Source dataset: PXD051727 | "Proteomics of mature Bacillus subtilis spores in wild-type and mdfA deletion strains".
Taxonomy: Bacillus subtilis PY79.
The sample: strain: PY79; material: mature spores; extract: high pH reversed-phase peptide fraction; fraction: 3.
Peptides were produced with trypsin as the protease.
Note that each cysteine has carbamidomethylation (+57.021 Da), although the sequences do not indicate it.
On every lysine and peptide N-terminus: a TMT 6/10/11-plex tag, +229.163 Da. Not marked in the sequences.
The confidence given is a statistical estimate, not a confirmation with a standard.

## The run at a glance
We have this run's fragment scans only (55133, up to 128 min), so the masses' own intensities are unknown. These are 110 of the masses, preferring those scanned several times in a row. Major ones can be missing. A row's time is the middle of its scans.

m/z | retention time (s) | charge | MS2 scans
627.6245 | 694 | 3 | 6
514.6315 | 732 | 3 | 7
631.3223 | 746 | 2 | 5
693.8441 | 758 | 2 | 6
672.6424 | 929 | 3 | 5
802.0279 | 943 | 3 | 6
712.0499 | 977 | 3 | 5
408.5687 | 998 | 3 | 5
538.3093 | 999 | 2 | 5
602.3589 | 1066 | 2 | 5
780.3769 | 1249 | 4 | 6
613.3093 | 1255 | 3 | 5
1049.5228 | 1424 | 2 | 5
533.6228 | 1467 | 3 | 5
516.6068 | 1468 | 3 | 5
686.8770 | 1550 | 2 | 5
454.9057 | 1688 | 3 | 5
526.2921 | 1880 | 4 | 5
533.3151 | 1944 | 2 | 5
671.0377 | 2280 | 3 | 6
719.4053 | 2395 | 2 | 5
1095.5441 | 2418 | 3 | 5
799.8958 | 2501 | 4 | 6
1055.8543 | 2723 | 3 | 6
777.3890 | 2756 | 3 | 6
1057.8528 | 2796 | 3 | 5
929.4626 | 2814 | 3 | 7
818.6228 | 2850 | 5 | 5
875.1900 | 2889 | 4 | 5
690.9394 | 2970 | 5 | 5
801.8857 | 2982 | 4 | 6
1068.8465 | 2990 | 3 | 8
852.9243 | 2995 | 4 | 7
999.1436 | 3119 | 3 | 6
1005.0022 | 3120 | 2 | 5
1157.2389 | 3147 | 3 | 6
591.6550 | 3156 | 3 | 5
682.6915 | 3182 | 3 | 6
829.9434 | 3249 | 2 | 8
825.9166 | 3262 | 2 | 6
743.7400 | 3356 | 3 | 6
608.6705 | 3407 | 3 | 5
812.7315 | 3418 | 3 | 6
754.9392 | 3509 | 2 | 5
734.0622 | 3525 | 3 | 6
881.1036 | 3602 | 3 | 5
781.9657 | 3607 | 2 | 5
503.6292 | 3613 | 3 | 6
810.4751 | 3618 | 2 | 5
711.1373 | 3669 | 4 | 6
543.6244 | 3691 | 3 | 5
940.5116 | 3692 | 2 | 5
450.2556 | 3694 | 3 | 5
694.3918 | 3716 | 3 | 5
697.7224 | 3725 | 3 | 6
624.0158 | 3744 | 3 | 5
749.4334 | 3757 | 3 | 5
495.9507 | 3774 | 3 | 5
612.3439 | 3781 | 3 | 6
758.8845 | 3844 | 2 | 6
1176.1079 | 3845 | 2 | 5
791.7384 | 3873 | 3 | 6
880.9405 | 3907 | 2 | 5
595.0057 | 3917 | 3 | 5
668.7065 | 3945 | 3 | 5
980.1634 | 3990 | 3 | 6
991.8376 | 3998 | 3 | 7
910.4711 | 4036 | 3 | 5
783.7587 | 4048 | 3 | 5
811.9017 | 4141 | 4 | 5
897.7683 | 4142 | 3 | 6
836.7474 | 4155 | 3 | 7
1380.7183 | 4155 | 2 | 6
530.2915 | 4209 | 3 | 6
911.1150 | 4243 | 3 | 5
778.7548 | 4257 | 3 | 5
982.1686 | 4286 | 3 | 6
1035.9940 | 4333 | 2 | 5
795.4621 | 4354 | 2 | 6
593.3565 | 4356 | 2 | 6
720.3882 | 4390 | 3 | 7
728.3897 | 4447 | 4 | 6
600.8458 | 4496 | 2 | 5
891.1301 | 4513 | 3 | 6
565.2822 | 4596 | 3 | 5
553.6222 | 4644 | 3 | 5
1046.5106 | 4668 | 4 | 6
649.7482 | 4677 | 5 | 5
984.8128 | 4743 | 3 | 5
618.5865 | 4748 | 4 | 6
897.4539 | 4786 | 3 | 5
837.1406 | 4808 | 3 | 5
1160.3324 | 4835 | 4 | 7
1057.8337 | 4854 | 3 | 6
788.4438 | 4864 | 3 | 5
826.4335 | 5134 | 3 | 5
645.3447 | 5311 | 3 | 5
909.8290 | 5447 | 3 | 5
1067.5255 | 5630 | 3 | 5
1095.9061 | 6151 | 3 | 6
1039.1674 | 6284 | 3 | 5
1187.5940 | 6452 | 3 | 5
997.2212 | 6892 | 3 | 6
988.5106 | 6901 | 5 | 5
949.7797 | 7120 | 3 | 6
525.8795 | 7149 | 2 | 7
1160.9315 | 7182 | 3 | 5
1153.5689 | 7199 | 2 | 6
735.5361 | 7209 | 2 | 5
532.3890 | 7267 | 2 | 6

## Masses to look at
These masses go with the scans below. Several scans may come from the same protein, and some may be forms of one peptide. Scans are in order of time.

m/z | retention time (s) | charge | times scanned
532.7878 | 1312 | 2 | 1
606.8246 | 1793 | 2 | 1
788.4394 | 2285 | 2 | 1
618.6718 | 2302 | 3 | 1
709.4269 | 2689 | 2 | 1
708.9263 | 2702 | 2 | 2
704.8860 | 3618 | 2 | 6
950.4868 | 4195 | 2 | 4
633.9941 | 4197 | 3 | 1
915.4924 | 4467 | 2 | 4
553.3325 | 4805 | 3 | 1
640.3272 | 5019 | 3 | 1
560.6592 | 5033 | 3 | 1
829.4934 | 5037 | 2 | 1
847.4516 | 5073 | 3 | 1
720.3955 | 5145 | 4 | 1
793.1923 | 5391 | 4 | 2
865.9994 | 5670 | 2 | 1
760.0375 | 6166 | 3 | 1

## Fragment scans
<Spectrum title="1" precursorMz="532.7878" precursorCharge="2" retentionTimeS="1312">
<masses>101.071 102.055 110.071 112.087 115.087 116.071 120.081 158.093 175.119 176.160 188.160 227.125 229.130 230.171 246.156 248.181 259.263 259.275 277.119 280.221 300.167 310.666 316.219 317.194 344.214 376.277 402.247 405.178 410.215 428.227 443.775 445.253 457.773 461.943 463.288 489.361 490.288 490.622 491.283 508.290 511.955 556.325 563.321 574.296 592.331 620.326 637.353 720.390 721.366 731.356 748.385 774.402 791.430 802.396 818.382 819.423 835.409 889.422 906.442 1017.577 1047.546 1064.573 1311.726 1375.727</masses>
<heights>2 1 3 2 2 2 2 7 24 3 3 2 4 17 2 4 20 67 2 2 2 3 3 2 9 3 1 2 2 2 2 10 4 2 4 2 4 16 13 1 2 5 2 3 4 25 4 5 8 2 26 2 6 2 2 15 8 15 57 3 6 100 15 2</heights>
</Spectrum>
Top hit: NFEQAAR
Posterior probability: 0.99
From: Regulatory protein RapC (rapC, P94415)
Labelled peaks:
- 101.071: imm. Q
- 102.055: imm. E
- 112.087: imm. R-17
- 120.081: imm. F
- 158.093: y1-17
- 175.119: y1
- 229.130: y2-17
- 230.171: intact tag
- 246.156: y2
- 300.167: y3-17
- 316.219: a1
- 317.194: y3
- 344.214: b1
- 405.178: FEQ internal
- 428.227: y4-17
- 445.253: y4
- 463.288: a2
- 491.283: b2
- 574.296: y5
- 592.331: a3
- 620.326: b3
- 720.390: a4
- 721.366: y6
- 731.356: b4-17
- 748.385: b4
- 791.430: a5
- 802.396: b5-17
- 819.423: b5
- 1064.573: precursor

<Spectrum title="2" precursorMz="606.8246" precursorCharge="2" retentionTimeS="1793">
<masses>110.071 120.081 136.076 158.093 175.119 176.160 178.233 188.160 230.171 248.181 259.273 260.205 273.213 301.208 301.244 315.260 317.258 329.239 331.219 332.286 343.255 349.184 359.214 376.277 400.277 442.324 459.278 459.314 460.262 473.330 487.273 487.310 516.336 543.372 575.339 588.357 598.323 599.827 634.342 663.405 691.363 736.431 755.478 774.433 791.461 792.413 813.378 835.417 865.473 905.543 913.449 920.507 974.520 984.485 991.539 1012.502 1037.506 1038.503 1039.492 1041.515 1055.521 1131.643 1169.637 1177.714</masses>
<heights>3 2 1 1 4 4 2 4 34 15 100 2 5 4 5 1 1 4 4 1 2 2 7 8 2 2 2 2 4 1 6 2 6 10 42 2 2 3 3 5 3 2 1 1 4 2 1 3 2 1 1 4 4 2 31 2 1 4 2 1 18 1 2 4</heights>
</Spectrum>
Top hit: AVSTFESSR
Posterior probability: 0.90
From: Regulatory protein RapC (rapC, P94415)
Labelled peaks:
- 120.081: imm. F
- 158.093: y1-17
- 175.119: y1
- 230.171: intact tag
- 273.213: a1
- 301.208: b1
- 349.184: y3
- 400.277: b2
- 459.314: a3
- 487.310: b3
- 588.357: b4
- 813.378: y7

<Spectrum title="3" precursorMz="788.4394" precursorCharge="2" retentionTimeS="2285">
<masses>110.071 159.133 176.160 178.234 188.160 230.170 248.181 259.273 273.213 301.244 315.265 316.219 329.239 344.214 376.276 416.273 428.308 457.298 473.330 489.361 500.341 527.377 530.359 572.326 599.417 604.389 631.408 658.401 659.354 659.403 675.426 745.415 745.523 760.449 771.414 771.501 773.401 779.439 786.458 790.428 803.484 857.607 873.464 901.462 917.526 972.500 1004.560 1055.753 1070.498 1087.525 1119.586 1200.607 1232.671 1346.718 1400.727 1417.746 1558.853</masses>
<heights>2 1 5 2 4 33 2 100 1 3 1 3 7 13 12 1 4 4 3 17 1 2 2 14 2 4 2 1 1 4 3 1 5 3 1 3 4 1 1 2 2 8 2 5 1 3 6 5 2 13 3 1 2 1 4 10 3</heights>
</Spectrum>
Top hit: NIDSNQADLK
Posterior probability: 0.99
From: Regulatory protein RapC (rapC, P94415)
Labelled peaks:
- 230.170: intact tag
- 316.219: a1
- 344.214: b1
- 376.276: y1
- 457.298: b2
- 489.361: y2
- 572.326: b3
- 604.389: y3
- 658.401: y4-17
- 659.354: b4
- 675.426: y4
- 773.401: b5
- 779.439: precursor-18^2
- 786.458: y5-17
- 803.484: y5
- 873.464: a6
- 901.462: b6
- 917.526: y6
- 972.500: b7
- 1004.560: y7
- 1070.498: b8-17
- 1087.525: b8
- 1119.586: y8
- 1200.607: b9
- 1232.671: y9

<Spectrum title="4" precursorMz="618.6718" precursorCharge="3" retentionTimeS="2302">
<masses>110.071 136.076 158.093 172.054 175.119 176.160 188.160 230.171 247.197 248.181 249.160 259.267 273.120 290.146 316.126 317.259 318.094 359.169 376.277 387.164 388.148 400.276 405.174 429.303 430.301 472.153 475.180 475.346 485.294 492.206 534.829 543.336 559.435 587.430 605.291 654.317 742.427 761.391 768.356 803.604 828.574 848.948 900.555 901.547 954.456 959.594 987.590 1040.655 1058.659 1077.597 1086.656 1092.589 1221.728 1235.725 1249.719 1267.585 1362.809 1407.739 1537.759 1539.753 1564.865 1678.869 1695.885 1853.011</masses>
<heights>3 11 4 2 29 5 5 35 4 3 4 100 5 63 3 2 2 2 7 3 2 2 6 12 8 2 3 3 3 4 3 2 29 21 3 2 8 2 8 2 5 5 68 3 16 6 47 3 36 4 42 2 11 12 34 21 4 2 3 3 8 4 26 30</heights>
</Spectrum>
Top hit: KPTDSVYISN[+0.9840]DR
Posterior probability: 0.99
From: 5-deoxy-glucuronate isomerase (iolB, P42413)
Labelled peaks:
- 136.076: imm. Y
- 158.093: y1-17
- 175.119: y1
- 230.171: intact tag
- 273.120: y2-17
- 290.146: y2
- 318.094: SN[+0.9840]D internal
- 387.164: y3-18
- 388.148: y3-17
- 405.174: y3
- 475.180: y4-17
- 485.294: b5-18^2
- 492.206: y4
- 534.829: b6-18^2
- 559.435: a1
- 587.430: b1
- 605.291: y5
- 768.356: y6
- 900.555: b4
- 954.456: y8
- 959.594: a5
- 987.590: b5
- 1058.659: a6
- 1086.656: b6
- 1221.728: a7
- 1249.719: b7
- 1267.585: y11
- 1362.809: b8
- 1564.865: b10

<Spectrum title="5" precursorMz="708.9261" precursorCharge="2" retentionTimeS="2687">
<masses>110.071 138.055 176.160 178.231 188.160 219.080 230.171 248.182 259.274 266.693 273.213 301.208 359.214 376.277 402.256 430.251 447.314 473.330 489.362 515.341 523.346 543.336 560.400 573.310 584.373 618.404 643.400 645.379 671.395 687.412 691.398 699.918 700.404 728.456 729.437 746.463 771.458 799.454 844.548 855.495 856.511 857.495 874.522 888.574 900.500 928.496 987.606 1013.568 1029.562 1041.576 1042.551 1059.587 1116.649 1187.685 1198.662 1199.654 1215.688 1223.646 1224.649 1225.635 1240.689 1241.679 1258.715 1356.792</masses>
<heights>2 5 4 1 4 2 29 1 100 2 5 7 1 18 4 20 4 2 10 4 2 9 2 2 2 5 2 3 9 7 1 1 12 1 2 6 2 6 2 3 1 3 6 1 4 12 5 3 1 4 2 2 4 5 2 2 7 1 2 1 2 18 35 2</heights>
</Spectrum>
Top hit: AEIQQELK
Posterior probability: 0.99
From: Regulatory protein RapC (rapC, P94415)
Labelled peaks:
- 230.171: intact tag
- 273.213: a1
- 301.208: b1
- 376.277: y1
- 402.256: a2
- 430.251: b2
- 489.362: y2
- 515.341: a3
- 543.336: b3
- 618.404: y3
- 643.400: a4
- 671.395: b4
- 699.918: precursor-18^2
- 728.456: y4-18
- 729.437: y4-17
- 746.463: y4
- 771.458: a5
- 799.454: b5
- 856.511: y5-18
- 857.495: y5-17
- 874.522: y5
- 900.500: a6
- 928.496: b6
- 987.606: y6
- 1041.576: b7
- 1116.649: y7

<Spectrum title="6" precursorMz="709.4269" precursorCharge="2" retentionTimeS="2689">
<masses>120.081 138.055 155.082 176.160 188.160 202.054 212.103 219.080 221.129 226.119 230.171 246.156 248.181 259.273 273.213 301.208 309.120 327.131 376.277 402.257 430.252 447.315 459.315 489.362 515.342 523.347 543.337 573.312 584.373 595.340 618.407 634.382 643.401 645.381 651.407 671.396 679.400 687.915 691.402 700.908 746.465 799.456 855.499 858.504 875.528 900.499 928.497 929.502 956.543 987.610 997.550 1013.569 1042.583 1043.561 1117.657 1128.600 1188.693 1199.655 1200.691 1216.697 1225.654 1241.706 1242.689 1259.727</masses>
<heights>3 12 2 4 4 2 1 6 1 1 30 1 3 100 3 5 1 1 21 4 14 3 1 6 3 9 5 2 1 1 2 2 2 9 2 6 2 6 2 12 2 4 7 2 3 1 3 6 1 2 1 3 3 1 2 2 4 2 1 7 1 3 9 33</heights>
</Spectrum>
Top hit: AEIQQELK picked at isotope +1
Posterior probability: 0.99
From: Regulatory protein RapC (rapC, P94415)
Labelled peaks:
- 230.171: intact tag
- 273.213: a1
- 301.208: b1
- 376.277: y1
- 402.257: a2
- 430.252: b2
- 489.362: y2
- 515.342: a3
- 543.337: b3
- 618.407: y3
- 643.401: a4
- 671.396: b4
- 746.465: y4
- 799.456: b5
- 900.499: a6
- 928.497: b6
- 929.502: b6 M+1
- 987.610: y6

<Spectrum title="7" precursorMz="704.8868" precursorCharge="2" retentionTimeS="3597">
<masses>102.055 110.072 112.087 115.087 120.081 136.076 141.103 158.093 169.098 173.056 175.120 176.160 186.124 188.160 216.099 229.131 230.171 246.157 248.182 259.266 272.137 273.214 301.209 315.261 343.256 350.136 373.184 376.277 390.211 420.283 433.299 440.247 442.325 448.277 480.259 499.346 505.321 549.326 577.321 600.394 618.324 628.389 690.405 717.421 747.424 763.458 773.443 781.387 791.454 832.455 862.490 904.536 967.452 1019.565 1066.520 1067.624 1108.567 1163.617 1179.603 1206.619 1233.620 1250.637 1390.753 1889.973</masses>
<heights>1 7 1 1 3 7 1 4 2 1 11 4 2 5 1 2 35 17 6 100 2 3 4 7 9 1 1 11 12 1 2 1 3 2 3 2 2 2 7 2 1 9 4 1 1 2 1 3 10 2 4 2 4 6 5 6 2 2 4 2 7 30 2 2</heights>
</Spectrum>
Top hit: AFEITAVSDAR
Posterior probability: 0.99
From: 5-deoxy-glucuronate isomerase (iolB, P42413)
Labelled peaks:
- 102.055: imm. E
- 112.087: imm. R-17
- 120.081: imm. F
- 158.093: y1-17
- 175.120: y1
- 229.131: y2-17
- 230.171: intact tag
- 246.157: y2
- 273.214: a1
- 301.209: b1
- 420.283: a2
- 448.277: b2
- 549.326: a3
- 577.321: b3
- 618.324: y6
- 690.405: b4
- 763.458: a5
- 773.443: b5-18
- 791.454: b5
- 832.455: y8
- 862.490: b6
- 1108.567: y10
- 1163.617: b9

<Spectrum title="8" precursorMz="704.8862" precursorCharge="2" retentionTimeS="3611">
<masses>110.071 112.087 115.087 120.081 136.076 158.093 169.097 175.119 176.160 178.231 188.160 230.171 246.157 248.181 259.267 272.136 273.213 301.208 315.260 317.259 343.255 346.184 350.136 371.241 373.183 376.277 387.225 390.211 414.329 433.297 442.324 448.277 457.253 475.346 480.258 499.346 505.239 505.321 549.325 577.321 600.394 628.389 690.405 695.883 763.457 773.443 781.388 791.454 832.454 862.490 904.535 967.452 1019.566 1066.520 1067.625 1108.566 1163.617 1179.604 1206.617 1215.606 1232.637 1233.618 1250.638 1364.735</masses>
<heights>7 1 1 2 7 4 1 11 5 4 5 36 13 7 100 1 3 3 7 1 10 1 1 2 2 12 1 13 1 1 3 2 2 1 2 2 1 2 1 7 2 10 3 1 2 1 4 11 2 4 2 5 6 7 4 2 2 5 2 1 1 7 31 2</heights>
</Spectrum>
The same precursor as scan 7 and at about the same time. Recurring here: scan 7's b4, b5, b6, b9, y1, y2, y8 and y10.
Top hit: AFEITAVSDAR
Posterior probability: 0.99
From: 5-deoxy-glucuronate isomerase (iolB, P42413)
Labelled peaks:
- 112.087: imm. R-17
- 120.081: imm. F
- 158.093: y1-17
- 175.119: y1
- 230.171: intact tag
- 246.157: y2
- 273.213: a1
- 301.208: b1
- 448.277: b2
- 549.325: a3
- 577.321: b3
- 690.405: b4
- 695.883: precursor-18^2
- 763.457: a5
- 773.443: b5-18
- 791.454: b5
- 832.454: y8
- 862.490: b6
- 1108.566: y10
- 1163.617: b9

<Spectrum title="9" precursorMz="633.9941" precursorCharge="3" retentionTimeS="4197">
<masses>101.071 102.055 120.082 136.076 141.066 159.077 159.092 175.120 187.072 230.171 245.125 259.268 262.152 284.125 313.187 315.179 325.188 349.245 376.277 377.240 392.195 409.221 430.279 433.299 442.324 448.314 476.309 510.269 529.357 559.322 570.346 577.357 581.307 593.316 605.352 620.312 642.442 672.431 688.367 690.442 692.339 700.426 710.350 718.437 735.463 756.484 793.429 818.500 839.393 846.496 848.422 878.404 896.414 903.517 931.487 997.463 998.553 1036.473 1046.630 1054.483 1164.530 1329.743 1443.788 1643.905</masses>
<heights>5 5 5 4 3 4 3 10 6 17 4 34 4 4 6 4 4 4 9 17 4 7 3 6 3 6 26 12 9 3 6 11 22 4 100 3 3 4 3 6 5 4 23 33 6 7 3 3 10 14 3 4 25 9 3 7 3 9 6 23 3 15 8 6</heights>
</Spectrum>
Top hit: FVELQGTGEEATFSR
Posterior probability: 0.99
From: Ribonuclease PH (rph, P28619)
Labelled peaks:
- 101.071: imm. Q
- 102.055: imm. E
- 120.082: imm. F
- 141.066: GT-18 internal
- 159.077: GT internal
- 175.120: y1
- 187.072: GE internal
- 230.171: intact tag
- 245.125: y2-17
- 262.152: y2
- 349.245: a1
- 377.240: b1
- 392.195: y3-17
- 409.221: y3
- 448.314: a2
- 476.309: b2
- 510.269: y4
- 577.357: a3
- 581.307: y5
- 605.352: b3
- 690.442: a4
- 692.339: y6-18
- 700.426: b4-18
- 710.350: y6
- 718.437: b4
- 818.500: a5
- 839.393: y7
- 846.496: b5
- 878.404: y8-18
- 896.414: y8
- 903.517: b6
- 997.463: y9
- 1036.473: y10-18
- 1054.483: y10
- 1164.530: y11-18

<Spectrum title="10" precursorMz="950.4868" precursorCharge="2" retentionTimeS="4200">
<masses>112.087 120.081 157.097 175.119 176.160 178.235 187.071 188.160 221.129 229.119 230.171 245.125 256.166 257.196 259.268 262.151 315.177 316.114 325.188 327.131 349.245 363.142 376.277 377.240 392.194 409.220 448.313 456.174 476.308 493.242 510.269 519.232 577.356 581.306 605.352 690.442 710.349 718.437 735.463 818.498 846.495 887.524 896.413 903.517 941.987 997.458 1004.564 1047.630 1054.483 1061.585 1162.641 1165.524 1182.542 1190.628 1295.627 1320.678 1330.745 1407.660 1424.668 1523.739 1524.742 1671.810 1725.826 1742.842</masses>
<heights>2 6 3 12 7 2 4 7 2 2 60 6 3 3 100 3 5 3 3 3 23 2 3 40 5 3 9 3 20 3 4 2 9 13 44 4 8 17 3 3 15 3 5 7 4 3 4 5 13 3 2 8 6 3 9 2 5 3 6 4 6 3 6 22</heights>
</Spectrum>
Same neutral mass as scan 9, in a different charge state and at about the same time. Recurring here: that scan's y2, y3, y4, y5, y6, y8, y9 and y10.
Top hit: FVELQGTGEEATFSR
Posterior probability: 0.99
From: Ribonuclease PH (rph, P28619)
Labelled peaks:
- 112.087: imm. R-17
- 120.081: imm. F
- 175.119: y1
- 187.071: GE internal
- 229.119: VE internal
- 230.171: intact tag
- 245.125: y2-17
- 262.151: y2
- 316.114: GEE internal
- 349.245: a1
- 377.240: b1
- 392.194: y3-17
- 409.220: y3
- 448.313: a2
- 476.308: b2
- 493.242: y4-17
- 510.269: y4
- 519.232: y10-17^2
- 577.356: a3
- 581.306: y5
- 605.352: b3
- 690.442: a4
- 710.349: y6
- 718.437: b4
- 818.498: a5
- 846.495: b5
- 896.413: y8
- 903.517: b6
- 997.458: y9
- 1004.564: b7
- 1054.483: y10
- 1061.585: b8
- 1162.641: a9
- 1165.524: y11-17
- 1182.542: y11
- 1190.628: b9
- 1295.627: y12
- 1424.668: y13
- 1523.739: y14
- 1524.742: y14 M+1

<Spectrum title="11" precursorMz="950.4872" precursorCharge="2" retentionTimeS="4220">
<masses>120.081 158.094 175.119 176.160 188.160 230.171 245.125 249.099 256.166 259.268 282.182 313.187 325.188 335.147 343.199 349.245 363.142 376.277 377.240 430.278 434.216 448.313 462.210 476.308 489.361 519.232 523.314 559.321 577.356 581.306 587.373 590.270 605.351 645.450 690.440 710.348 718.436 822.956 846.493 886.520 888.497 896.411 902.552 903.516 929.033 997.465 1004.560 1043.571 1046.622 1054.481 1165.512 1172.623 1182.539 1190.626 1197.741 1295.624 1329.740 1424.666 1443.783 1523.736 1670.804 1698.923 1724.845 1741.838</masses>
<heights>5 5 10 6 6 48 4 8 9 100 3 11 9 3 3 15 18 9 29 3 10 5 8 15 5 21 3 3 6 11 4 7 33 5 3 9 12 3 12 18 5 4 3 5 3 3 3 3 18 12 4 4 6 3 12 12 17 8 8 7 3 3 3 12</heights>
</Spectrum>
Same neutral mass as scan 9, in a different charge state and at about the same time. Recurring here: that scan's b5, b6, y1, y5, y6, y8, y9 and y10.
Top hit: FVELQGTGEEATFSR
Posterior probability: 0.99
From: Ribonuclease PH (rph, P28619)
Labelled peaks:
- 120.081: imm. F
- 158.094: y1-17
- 175.119: y1
- 230.171: intact tag
- 245.125: y2-17
- 349.245: a1
- 377.240: b1
- 448.313: a2
- 476.308: b2
- 519.232: y10-17^2
- 577.356: a3
- 581.306: y5
- 605.351: b3
- 690.440: a4
- 710.348: y6
- 718.436: b4
- 846.493: b5
- 896.411: y8
- 903.516: b6
- 997.465: y9
- 1004.560: b7
- 1043.571: b8-18
- 1054.481: y10
- 1165.512: y11-17
- 1172.623: b9-18
- 1182.539: y11
- 1190.626: b9
- 1295.624: y12
- 1424.666: y13
- 1523.736: y14

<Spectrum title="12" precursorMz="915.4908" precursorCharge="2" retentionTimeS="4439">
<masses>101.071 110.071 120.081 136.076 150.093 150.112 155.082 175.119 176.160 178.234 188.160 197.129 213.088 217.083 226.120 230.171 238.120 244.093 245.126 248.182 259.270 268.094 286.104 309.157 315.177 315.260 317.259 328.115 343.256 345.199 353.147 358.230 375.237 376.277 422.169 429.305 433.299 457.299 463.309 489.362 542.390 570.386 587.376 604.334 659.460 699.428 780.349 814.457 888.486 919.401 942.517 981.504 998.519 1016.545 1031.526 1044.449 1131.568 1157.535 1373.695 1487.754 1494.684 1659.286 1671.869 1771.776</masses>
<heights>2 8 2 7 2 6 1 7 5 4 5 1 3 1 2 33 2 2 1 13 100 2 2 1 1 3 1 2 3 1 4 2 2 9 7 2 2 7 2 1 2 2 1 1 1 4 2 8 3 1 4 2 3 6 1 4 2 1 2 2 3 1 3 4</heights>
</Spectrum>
Top hit: LNIEDQPSLSELSR
Posterior probability: 0.99
From: Regulatory protein RapC (rapC, P94415)
Labelled peaks:
- 101.071: imm. Q
- 175.119: y1
- 230.171: intact tag
- 245.126: y2-17
- 315.260: a1
- 343.256: b1
- 375.237: y3
- 429.305: a2
- 457.299: b2
- 542.390: a3
- 570.386: b3
- 699.428: b4
- 814.457: b5
- 888.486: y8
- 942.517: b6
- 998.519: y9-18
- 1016.545: y9
- 1131.568: y10
- 1373.695: y12
- 1487.754: y13

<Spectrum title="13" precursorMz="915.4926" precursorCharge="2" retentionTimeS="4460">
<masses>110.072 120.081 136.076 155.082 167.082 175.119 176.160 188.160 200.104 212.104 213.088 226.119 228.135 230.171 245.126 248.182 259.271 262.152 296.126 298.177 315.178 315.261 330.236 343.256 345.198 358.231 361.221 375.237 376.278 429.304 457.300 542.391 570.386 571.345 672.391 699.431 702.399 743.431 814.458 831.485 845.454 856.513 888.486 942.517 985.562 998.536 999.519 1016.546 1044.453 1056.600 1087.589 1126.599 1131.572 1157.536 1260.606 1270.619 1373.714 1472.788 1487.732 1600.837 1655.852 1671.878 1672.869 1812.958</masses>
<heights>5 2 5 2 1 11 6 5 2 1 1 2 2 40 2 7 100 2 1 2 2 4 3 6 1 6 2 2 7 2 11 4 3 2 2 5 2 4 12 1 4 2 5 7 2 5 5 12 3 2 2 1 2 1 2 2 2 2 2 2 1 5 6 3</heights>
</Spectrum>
Same precursor as scan 12 and at about the same time. Recurring here: scan 12's b6, y1, y3, y8, y9, y10, y12 and y13.
Top hit: LNIEDQPSLSELSR
Posterior probability: 0.99
From: Regulatory protein RapC (rapC, P94415)
Labelled peaks:
- 175.119: y1
- 230.171: intact tag
- 245.126: y2-17
- 262.152: y2
- 298.177: PSL internal
- 315.261: a1
- 343.256: b1
- 375.237: y3
- 429.304: a2
- 457.300: b2
- 542.391: a3
- 570.386: b3
- 699.431: b4
- 814.458: b5
- 888.486: y8
- 942.517: b6
- 998.536: y9-18
- 999.519: y9-17
- 1016.546: y9
- 1126.599: b8
- 1131.572: y10
- 1260.606: y11
- 1373.714: y12
- 1487.732: y13
Likely interfering peptide: QVNTALEAAAQLSER, charge 2, m/z 915.49; its peaks: b3 571.345, b4 672.391, b5 743.431, y8 845.454, b6 856.513, b7 985.562, b8 1056.600, y10 1087.589, y14 1472.788

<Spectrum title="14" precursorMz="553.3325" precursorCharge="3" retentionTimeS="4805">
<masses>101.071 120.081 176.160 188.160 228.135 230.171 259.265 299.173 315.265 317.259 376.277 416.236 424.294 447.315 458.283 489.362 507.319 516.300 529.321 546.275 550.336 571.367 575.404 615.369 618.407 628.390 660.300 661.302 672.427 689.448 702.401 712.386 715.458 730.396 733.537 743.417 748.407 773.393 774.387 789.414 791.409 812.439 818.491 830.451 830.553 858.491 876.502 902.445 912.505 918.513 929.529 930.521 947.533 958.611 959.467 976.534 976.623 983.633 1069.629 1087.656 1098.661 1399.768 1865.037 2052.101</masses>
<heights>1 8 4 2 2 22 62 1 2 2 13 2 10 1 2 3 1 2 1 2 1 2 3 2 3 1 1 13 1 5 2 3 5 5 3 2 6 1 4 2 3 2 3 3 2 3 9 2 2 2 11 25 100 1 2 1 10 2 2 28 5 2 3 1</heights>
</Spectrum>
Top hit: EVLGDSLPELK
Posterior probability: 0.90
From: Ribonuclease PH (rph, P28619)
Labelled peaks:
- 230.171: intact tag
- 376.277: y1
- 458.283: b2
- 489.362: y2
- 571.367: b3
- 618.407: y3
- 628.390: b4
- 715.458: y4
- 743.417: b5
- 812.439: b6-18
- 830.451: b6

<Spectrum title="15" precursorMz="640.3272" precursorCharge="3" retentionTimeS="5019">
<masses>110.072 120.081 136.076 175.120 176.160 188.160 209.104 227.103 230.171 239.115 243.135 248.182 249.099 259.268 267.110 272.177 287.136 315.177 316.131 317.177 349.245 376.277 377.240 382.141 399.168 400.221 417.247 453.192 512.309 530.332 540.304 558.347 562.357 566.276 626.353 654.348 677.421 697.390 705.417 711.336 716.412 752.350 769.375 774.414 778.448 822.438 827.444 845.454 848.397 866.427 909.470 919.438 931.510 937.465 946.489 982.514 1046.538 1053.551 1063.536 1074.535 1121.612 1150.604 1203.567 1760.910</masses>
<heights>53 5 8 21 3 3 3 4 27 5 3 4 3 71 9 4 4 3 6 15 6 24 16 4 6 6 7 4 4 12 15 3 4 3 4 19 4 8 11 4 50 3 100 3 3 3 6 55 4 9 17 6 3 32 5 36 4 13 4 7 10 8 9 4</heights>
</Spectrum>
Top hit: FYNDPAHEWILER
Posterior probability: 0.99
From: 5-deoxy-glucuronate isomerase (iolB, P42413)
Labelled peaks:
- 110.072: imm. H
- 120.081: imm. F
- 136.076: imm. Y
- 175.120: y1
- 209.104: AH internal
- 230.171: intact tag
- 239.115: HE-28 internal
- 243.135: LE internal
- 249.099: HE-18 internal
- 267.110: HE internal
- 287.136: y2-17
- 316.131: EW internal
- 349.245: a1
- 377.240: b1
- 400.221: y3-17
- 417.247: y3
- 453.192: HEW internal
- 512.309: a2
- 530.332: y4
- 540.304: b2
- 566.276: HEWI internal
- 626.353: a3
- 654.348: b3
- 716.412: y5
- 752.350: b4-17
- 769.375: b4
- 827.444: y6-18
- 845.454: y6
- 866.427: b5
- 909.470: a6
- 937.465: b6
- 982.514: y7
- 1053.551: y8
- 1150.604: y9
- 1203.567: b8

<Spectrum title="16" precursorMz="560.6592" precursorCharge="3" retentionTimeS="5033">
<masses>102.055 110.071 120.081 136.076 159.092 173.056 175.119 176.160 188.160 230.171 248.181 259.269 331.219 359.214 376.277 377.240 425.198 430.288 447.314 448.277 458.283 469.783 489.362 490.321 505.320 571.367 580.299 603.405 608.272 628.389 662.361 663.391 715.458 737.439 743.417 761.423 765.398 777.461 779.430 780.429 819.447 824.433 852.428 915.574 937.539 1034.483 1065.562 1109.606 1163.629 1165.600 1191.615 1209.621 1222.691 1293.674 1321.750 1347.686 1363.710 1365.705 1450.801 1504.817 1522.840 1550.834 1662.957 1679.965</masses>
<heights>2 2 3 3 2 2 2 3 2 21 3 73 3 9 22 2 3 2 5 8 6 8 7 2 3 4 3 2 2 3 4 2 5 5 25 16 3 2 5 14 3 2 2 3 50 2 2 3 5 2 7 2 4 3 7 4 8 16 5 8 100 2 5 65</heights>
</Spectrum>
Top hit: EVLGDSLPELK and a sodium ion in place of a proton (+21.982 Da), position not fixed by the fragments
Posterior probability: 0.40
Other possibilities: other, probability 0.60
From: Ribonuclease PH (rph, P28619), if the peptide is right
Labelled peaks:
- 102.055: imm. E
- 230.171: intact tag
- 331.219: a1
- 359.214: b1
- 376.277: y1
- 430.288: a2
- 458.283: b2
- 489.362: y2
- 571.367: b3
- 628.389: b4
- 715.458: y4
- 765.398: b5
- 824.433: a6
- 852.428: b6
- 915.574: y6
- 1109.606: y8
- 1191.615: b9
- 1222.691: y9
- 1321.750: y10
- 1679.965: precursor

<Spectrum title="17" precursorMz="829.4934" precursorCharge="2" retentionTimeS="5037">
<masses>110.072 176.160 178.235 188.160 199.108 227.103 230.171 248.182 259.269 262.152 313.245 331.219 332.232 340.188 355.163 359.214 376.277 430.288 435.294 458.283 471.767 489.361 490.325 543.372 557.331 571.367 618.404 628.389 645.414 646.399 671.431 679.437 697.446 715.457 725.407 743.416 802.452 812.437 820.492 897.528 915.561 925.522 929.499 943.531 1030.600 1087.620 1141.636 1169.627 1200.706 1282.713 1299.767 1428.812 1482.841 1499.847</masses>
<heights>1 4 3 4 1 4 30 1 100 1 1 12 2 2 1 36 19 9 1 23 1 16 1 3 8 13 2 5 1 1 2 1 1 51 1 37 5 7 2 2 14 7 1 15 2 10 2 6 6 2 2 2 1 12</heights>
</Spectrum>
Same neutral mass as scan 14, in a different charge state, but 4 min later. The peaks in common include that scan's b2, b3, b4, b5, y1, y2, y3 and y4.
Top hit: EVLGDSLPELK
Posterior probability: 0.99
From: Ribonuclease PH (rph, P28619)
Labelled peaks:
- 199.108: PE-28 internal
- 227.103: PE internal
- 230.171: intact tag
- 331.219: a1
- 340.188: LPE internal
- 359.214: b1
- 376.277: y1
- 430.288: a2
- 458.283: b2
- 489.361: y2
- 543.372: a3
- 571.367: b3
- 618.404: y3
- 628.389: b4
- 697.446: y4-18
- 715.457: y4
- 725.407: b5-18
- 743.416: b5
- 812.437: b6-18
- 820.492: precursor-18^2
- 925.522: b7-18
- 943.531: b7
- 1030.600: y7
- 1087.620: y8
- 1141.636: a9
- 1169.627: b9
- 1200.706: y9
- 1282.713: b10
- 1299.767: y10

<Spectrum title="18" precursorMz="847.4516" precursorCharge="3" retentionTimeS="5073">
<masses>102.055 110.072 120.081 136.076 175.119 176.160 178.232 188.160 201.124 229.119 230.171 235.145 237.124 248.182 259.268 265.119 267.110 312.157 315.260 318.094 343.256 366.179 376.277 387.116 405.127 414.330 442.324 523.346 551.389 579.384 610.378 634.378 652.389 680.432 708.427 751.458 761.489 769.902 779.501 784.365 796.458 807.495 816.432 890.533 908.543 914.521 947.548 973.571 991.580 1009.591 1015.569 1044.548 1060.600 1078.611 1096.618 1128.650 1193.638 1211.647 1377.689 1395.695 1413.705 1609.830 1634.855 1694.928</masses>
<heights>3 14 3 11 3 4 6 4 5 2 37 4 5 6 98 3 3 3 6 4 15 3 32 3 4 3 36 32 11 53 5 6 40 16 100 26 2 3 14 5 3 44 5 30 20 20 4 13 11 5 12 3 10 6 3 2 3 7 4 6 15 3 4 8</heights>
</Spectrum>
Top hit: LVHEVTTSNSDLTYVEFK
Posterior probability: 0.90
From: 5-deoxy-glucuronate isomerase (iolB, P42413)
Labelled peaks:
- 102.055: imm. E
- 110.072: imm. H
- 120.081: imm. F
- 136.076: imm. Y
- 201.124: VT internal
- 229.119: EV internal
- 230.171: intact tag
- 237.124: TY-28 internal
- 265.119: TY internal
- 267.110: HE internal
- 315.260: a1
- 343.256: b1
- 366.179: VHE internal
- 376.277: y1
- 414.330: a2
- 442.324: b2
- 523.346: y2
- 551.389: a3
- 579.384: b3
- 634.378: y3-18
- 652.389: y3
- 680.432: a4
- 708.427: b4
- 751.458: y4
- 779.501: a5
- 807.495: b5
- 890.533: b6-18
- 908.543: b6
- 914.521: y5
- 991.580: b7-18
- 1009.591: b7
- 1015.569: y6
- 1078.611: b8-18
- 1096.618: b8
- 1128.650: y7
- 1193.638: b9-17
- 1395.695: b11-17
- 1609.830: b13-17

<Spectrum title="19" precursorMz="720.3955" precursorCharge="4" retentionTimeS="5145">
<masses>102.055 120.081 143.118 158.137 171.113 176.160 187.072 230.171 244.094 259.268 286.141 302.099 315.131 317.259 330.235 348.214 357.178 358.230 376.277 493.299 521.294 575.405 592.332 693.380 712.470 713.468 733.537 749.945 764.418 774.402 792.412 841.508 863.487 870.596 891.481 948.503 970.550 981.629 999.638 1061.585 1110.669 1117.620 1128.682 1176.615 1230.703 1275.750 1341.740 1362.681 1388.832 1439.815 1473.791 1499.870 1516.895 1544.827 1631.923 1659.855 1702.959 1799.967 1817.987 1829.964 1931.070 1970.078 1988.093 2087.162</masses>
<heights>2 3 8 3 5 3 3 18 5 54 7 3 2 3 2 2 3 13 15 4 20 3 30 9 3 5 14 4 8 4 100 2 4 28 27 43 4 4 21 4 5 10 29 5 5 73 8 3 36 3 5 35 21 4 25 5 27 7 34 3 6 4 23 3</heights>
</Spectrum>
Top hit: QYAEAVGLDADQLFEEHKK
Posterior probability: 0.99
From: Uncharacterized membrane protein YmfM (ymfM, O31771)
Labelled peaks:
- 102.055: imm. E
- 120.081: imm. F
- 143.118: AV-28 internal
- 171.113: AV internal
- 187.072: DA internal
- 230.171: intact tag
- 244.094: DQ internal
- 286.141: GLD internal
- 302.099: DAD internal
- 315.131: ADQ internal
- 330.235: a1
- 357.178: DQL internal
- 358.230: b1
- 376.277: y1
- 493.299: a2
- 521.294: b2
- 592.332: b3
- 733.537: y2
- 749.945: y8-18^2
- 764.418: a5
- 774.402: b5-18
- 792.412: b5
- 863.487: a6
- 870.596: y3
- 891.481: b6
- 948.503: b7
- 981.629: y4-18
- 999.638: y4
- 1061.585: b8
- 1110.669: y5-18
- 1128.682: y5
- 1176.615: b9
- 1275.750: y6
- 1362.681: b11
- 1388.832: y7
- 1499.870: y8-17
- 1516.895: y8
- 1631.923: y9
- 1702.959: y10
- 1799.967: y11-18
- 1817.987: y11
- 1931.070: y12
- 1970.078: y13-18
- 1988.093: y13
- 2087.162: y14

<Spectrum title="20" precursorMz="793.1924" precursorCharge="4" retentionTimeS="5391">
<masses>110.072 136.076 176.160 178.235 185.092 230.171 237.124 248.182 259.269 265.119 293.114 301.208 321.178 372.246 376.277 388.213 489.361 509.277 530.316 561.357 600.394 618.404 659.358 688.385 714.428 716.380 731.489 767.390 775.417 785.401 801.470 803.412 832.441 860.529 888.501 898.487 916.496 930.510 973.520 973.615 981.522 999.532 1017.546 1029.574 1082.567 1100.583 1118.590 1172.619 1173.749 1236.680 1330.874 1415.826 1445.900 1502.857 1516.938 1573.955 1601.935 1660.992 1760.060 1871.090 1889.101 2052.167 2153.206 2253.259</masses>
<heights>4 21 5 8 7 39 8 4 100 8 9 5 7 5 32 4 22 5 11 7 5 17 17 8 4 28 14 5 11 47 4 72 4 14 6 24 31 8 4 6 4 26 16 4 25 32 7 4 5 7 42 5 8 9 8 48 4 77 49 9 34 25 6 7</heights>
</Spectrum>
Top hit: AAGTEGSLTTYEVSGADKIELELK
Posterior probability: 0.99
From: Uncharacterized membrane protein YmfM (ymfM, O31771)
Labelled peaks:
- 136.076: imm. Y
- 230.171: intact tag
- 237.124: TY-28 internal
- 265.119: TY internal
- 293.114: YE internal
- 301.208: b1
- 372.246: b2
- 376.277: y1
- 489.361: y2
- 530.316: b4
- 600.394: y3-18
- 618.404: y3
- 659.358: b5
- 688.385: a6
- 716.380: b6
- 731.489: y4
- 775.417: a7
- 785.401: b7-18
- 803.412: b7
- 860.529: y5
- 888.501: a8
- 898.487: b8-18
- 916.496: b8
- 973.615: y6
- 999.532: b9-18
- 1017.546: b9
- 1100.583: b10-18
- 1118.590: b10
- 1330.874: y7
- 1445.900: y8
- 1516.938: y9
- 1573.955: y10
- 1660.992: y11
- 1760.060: y12
- 1871.090: y13-18
- 1889.101: y13
- 2052.167: y14
- 2153.206: y15

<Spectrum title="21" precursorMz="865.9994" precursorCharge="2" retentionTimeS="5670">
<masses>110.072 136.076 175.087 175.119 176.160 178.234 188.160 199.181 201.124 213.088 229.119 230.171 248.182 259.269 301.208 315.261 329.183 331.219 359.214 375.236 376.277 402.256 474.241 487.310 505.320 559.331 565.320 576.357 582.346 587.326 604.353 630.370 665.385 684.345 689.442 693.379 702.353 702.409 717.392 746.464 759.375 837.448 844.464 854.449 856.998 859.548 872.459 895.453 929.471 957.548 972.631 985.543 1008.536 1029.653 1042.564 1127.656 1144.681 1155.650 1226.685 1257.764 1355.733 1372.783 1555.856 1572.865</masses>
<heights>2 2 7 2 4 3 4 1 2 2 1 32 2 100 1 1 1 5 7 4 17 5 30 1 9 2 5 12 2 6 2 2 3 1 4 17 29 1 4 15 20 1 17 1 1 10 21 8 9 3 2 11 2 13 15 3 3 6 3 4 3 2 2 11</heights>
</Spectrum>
Top hit: EDLN[+0.9840]GLLGLAEK
Posterior probability: 0.99
From: Ribonuclease PH (rph, P28619)
Labelled peaks:
- 201.124: DL-28 internal
- 229.119: DL internal
- 230.171: intact tag
- 331.219: a1
- 359.214: b1
- 376.277: y1
- 474.241: b2
- 487.310: y2-18
- 505.320: y2
- 559.331: a3
- 576.357: y3
- 587.326: b3
- 684.345: b4-18
- 689.442: y4
- 702.353: b4
- 746.464: y5
- 759.375: b5
- 844.464: a6
- 854.449: b6-18
- 856.998: precursor-18^2
- 859.548: y6
- 872.459: b6
- 957.548: a7
- 972.631: y7
- 985.543: b7
- 1029.653: y8
- 1042.564: b8
- 1127.656: y9-17
- 1144.681: y9
- 1155.650: b9
- 1226.685: b10
- 1257.764: y10
- 1355.733: b11
- 1372.783: y11

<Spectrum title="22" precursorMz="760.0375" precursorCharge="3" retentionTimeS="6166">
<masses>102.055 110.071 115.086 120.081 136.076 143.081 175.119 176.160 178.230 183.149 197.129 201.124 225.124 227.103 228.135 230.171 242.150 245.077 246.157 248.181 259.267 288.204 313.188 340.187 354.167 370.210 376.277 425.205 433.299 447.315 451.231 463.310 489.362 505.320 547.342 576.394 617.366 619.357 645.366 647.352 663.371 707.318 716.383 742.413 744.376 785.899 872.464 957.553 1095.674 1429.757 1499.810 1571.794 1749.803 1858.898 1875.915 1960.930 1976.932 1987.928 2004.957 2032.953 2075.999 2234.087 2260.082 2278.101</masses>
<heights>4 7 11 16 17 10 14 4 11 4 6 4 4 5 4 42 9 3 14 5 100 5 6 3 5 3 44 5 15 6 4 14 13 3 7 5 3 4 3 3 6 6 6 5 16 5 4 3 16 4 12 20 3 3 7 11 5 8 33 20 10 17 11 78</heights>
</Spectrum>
Top hit: no peptide assigned

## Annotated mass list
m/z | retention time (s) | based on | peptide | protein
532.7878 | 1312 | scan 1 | NFEQAAR | rapC
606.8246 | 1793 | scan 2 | AVSTFESSR | rapC
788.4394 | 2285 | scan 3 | NIDSNQADLK | rapC
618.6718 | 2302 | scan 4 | KPTDSVYISN[+0.9840]DR | iolB
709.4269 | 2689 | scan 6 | AEIQQELK picked at isotope +1 | rapC
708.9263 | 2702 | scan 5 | AEIQQELK | rapC
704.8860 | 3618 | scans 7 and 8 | AFEITAVSDAR | iolB
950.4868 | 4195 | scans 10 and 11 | FVELQGTGEEATFSR | rph
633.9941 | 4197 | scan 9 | FVELQGTGEEATFSR | rph
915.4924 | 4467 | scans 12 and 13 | LNIEDQPSLSELSR | rapC
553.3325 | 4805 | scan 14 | EVLGDSLPELK | rph
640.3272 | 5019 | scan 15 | FYNDPAHEWILER | iolB
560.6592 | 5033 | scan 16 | EVLGDSLPELK with a sodium ion in place of a proton (+21.982 Da) (unlocalised) (only a guess) | rph, if the peptide is right
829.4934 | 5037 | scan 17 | EVLGDSLPELK | rph
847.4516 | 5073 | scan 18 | LVHEVTTSNSDLTYVEFK | iolB
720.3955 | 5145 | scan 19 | QYAEAVGLDADQLFEEHKK | ymfM
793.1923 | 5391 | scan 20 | AAGTEGSLTTYEVSGADKIELELK | ymfM
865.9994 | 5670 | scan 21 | EDLN[+0.9840]GLLGLAEK | rph
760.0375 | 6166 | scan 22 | unassigned | -

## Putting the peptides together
- Scans 1, 2, 3, 5, 6, 12 and 13: 5 peptides of Regulatory protein RapC (rapC, P94415). These scans cover residues 35-42, 74-97, 198-204 and 249-257 of its 382 residues.
- Scans 4, 7, 8, 15 and 18: 4 peptides of 5-deoxy-glucuronate isomerase (iolB, P42413). These scans cover residues 19-36, 86-108 and 259-271 of its 271 residues.
- Scans 9, 10, 11, 14, 17 and 21: 3 peptides of Ribonuclease PH (rph, P28619). These scans cover residues 198-224 and 235-245 of its 245 residues. Scan 16 may belong here too.
- Scans 19 and 20: 2 peptides of Uncharacterized membrane protein YmfM (ymfM, O31771). These scans cover residues 40-58 and 183-206 of its 288 residues.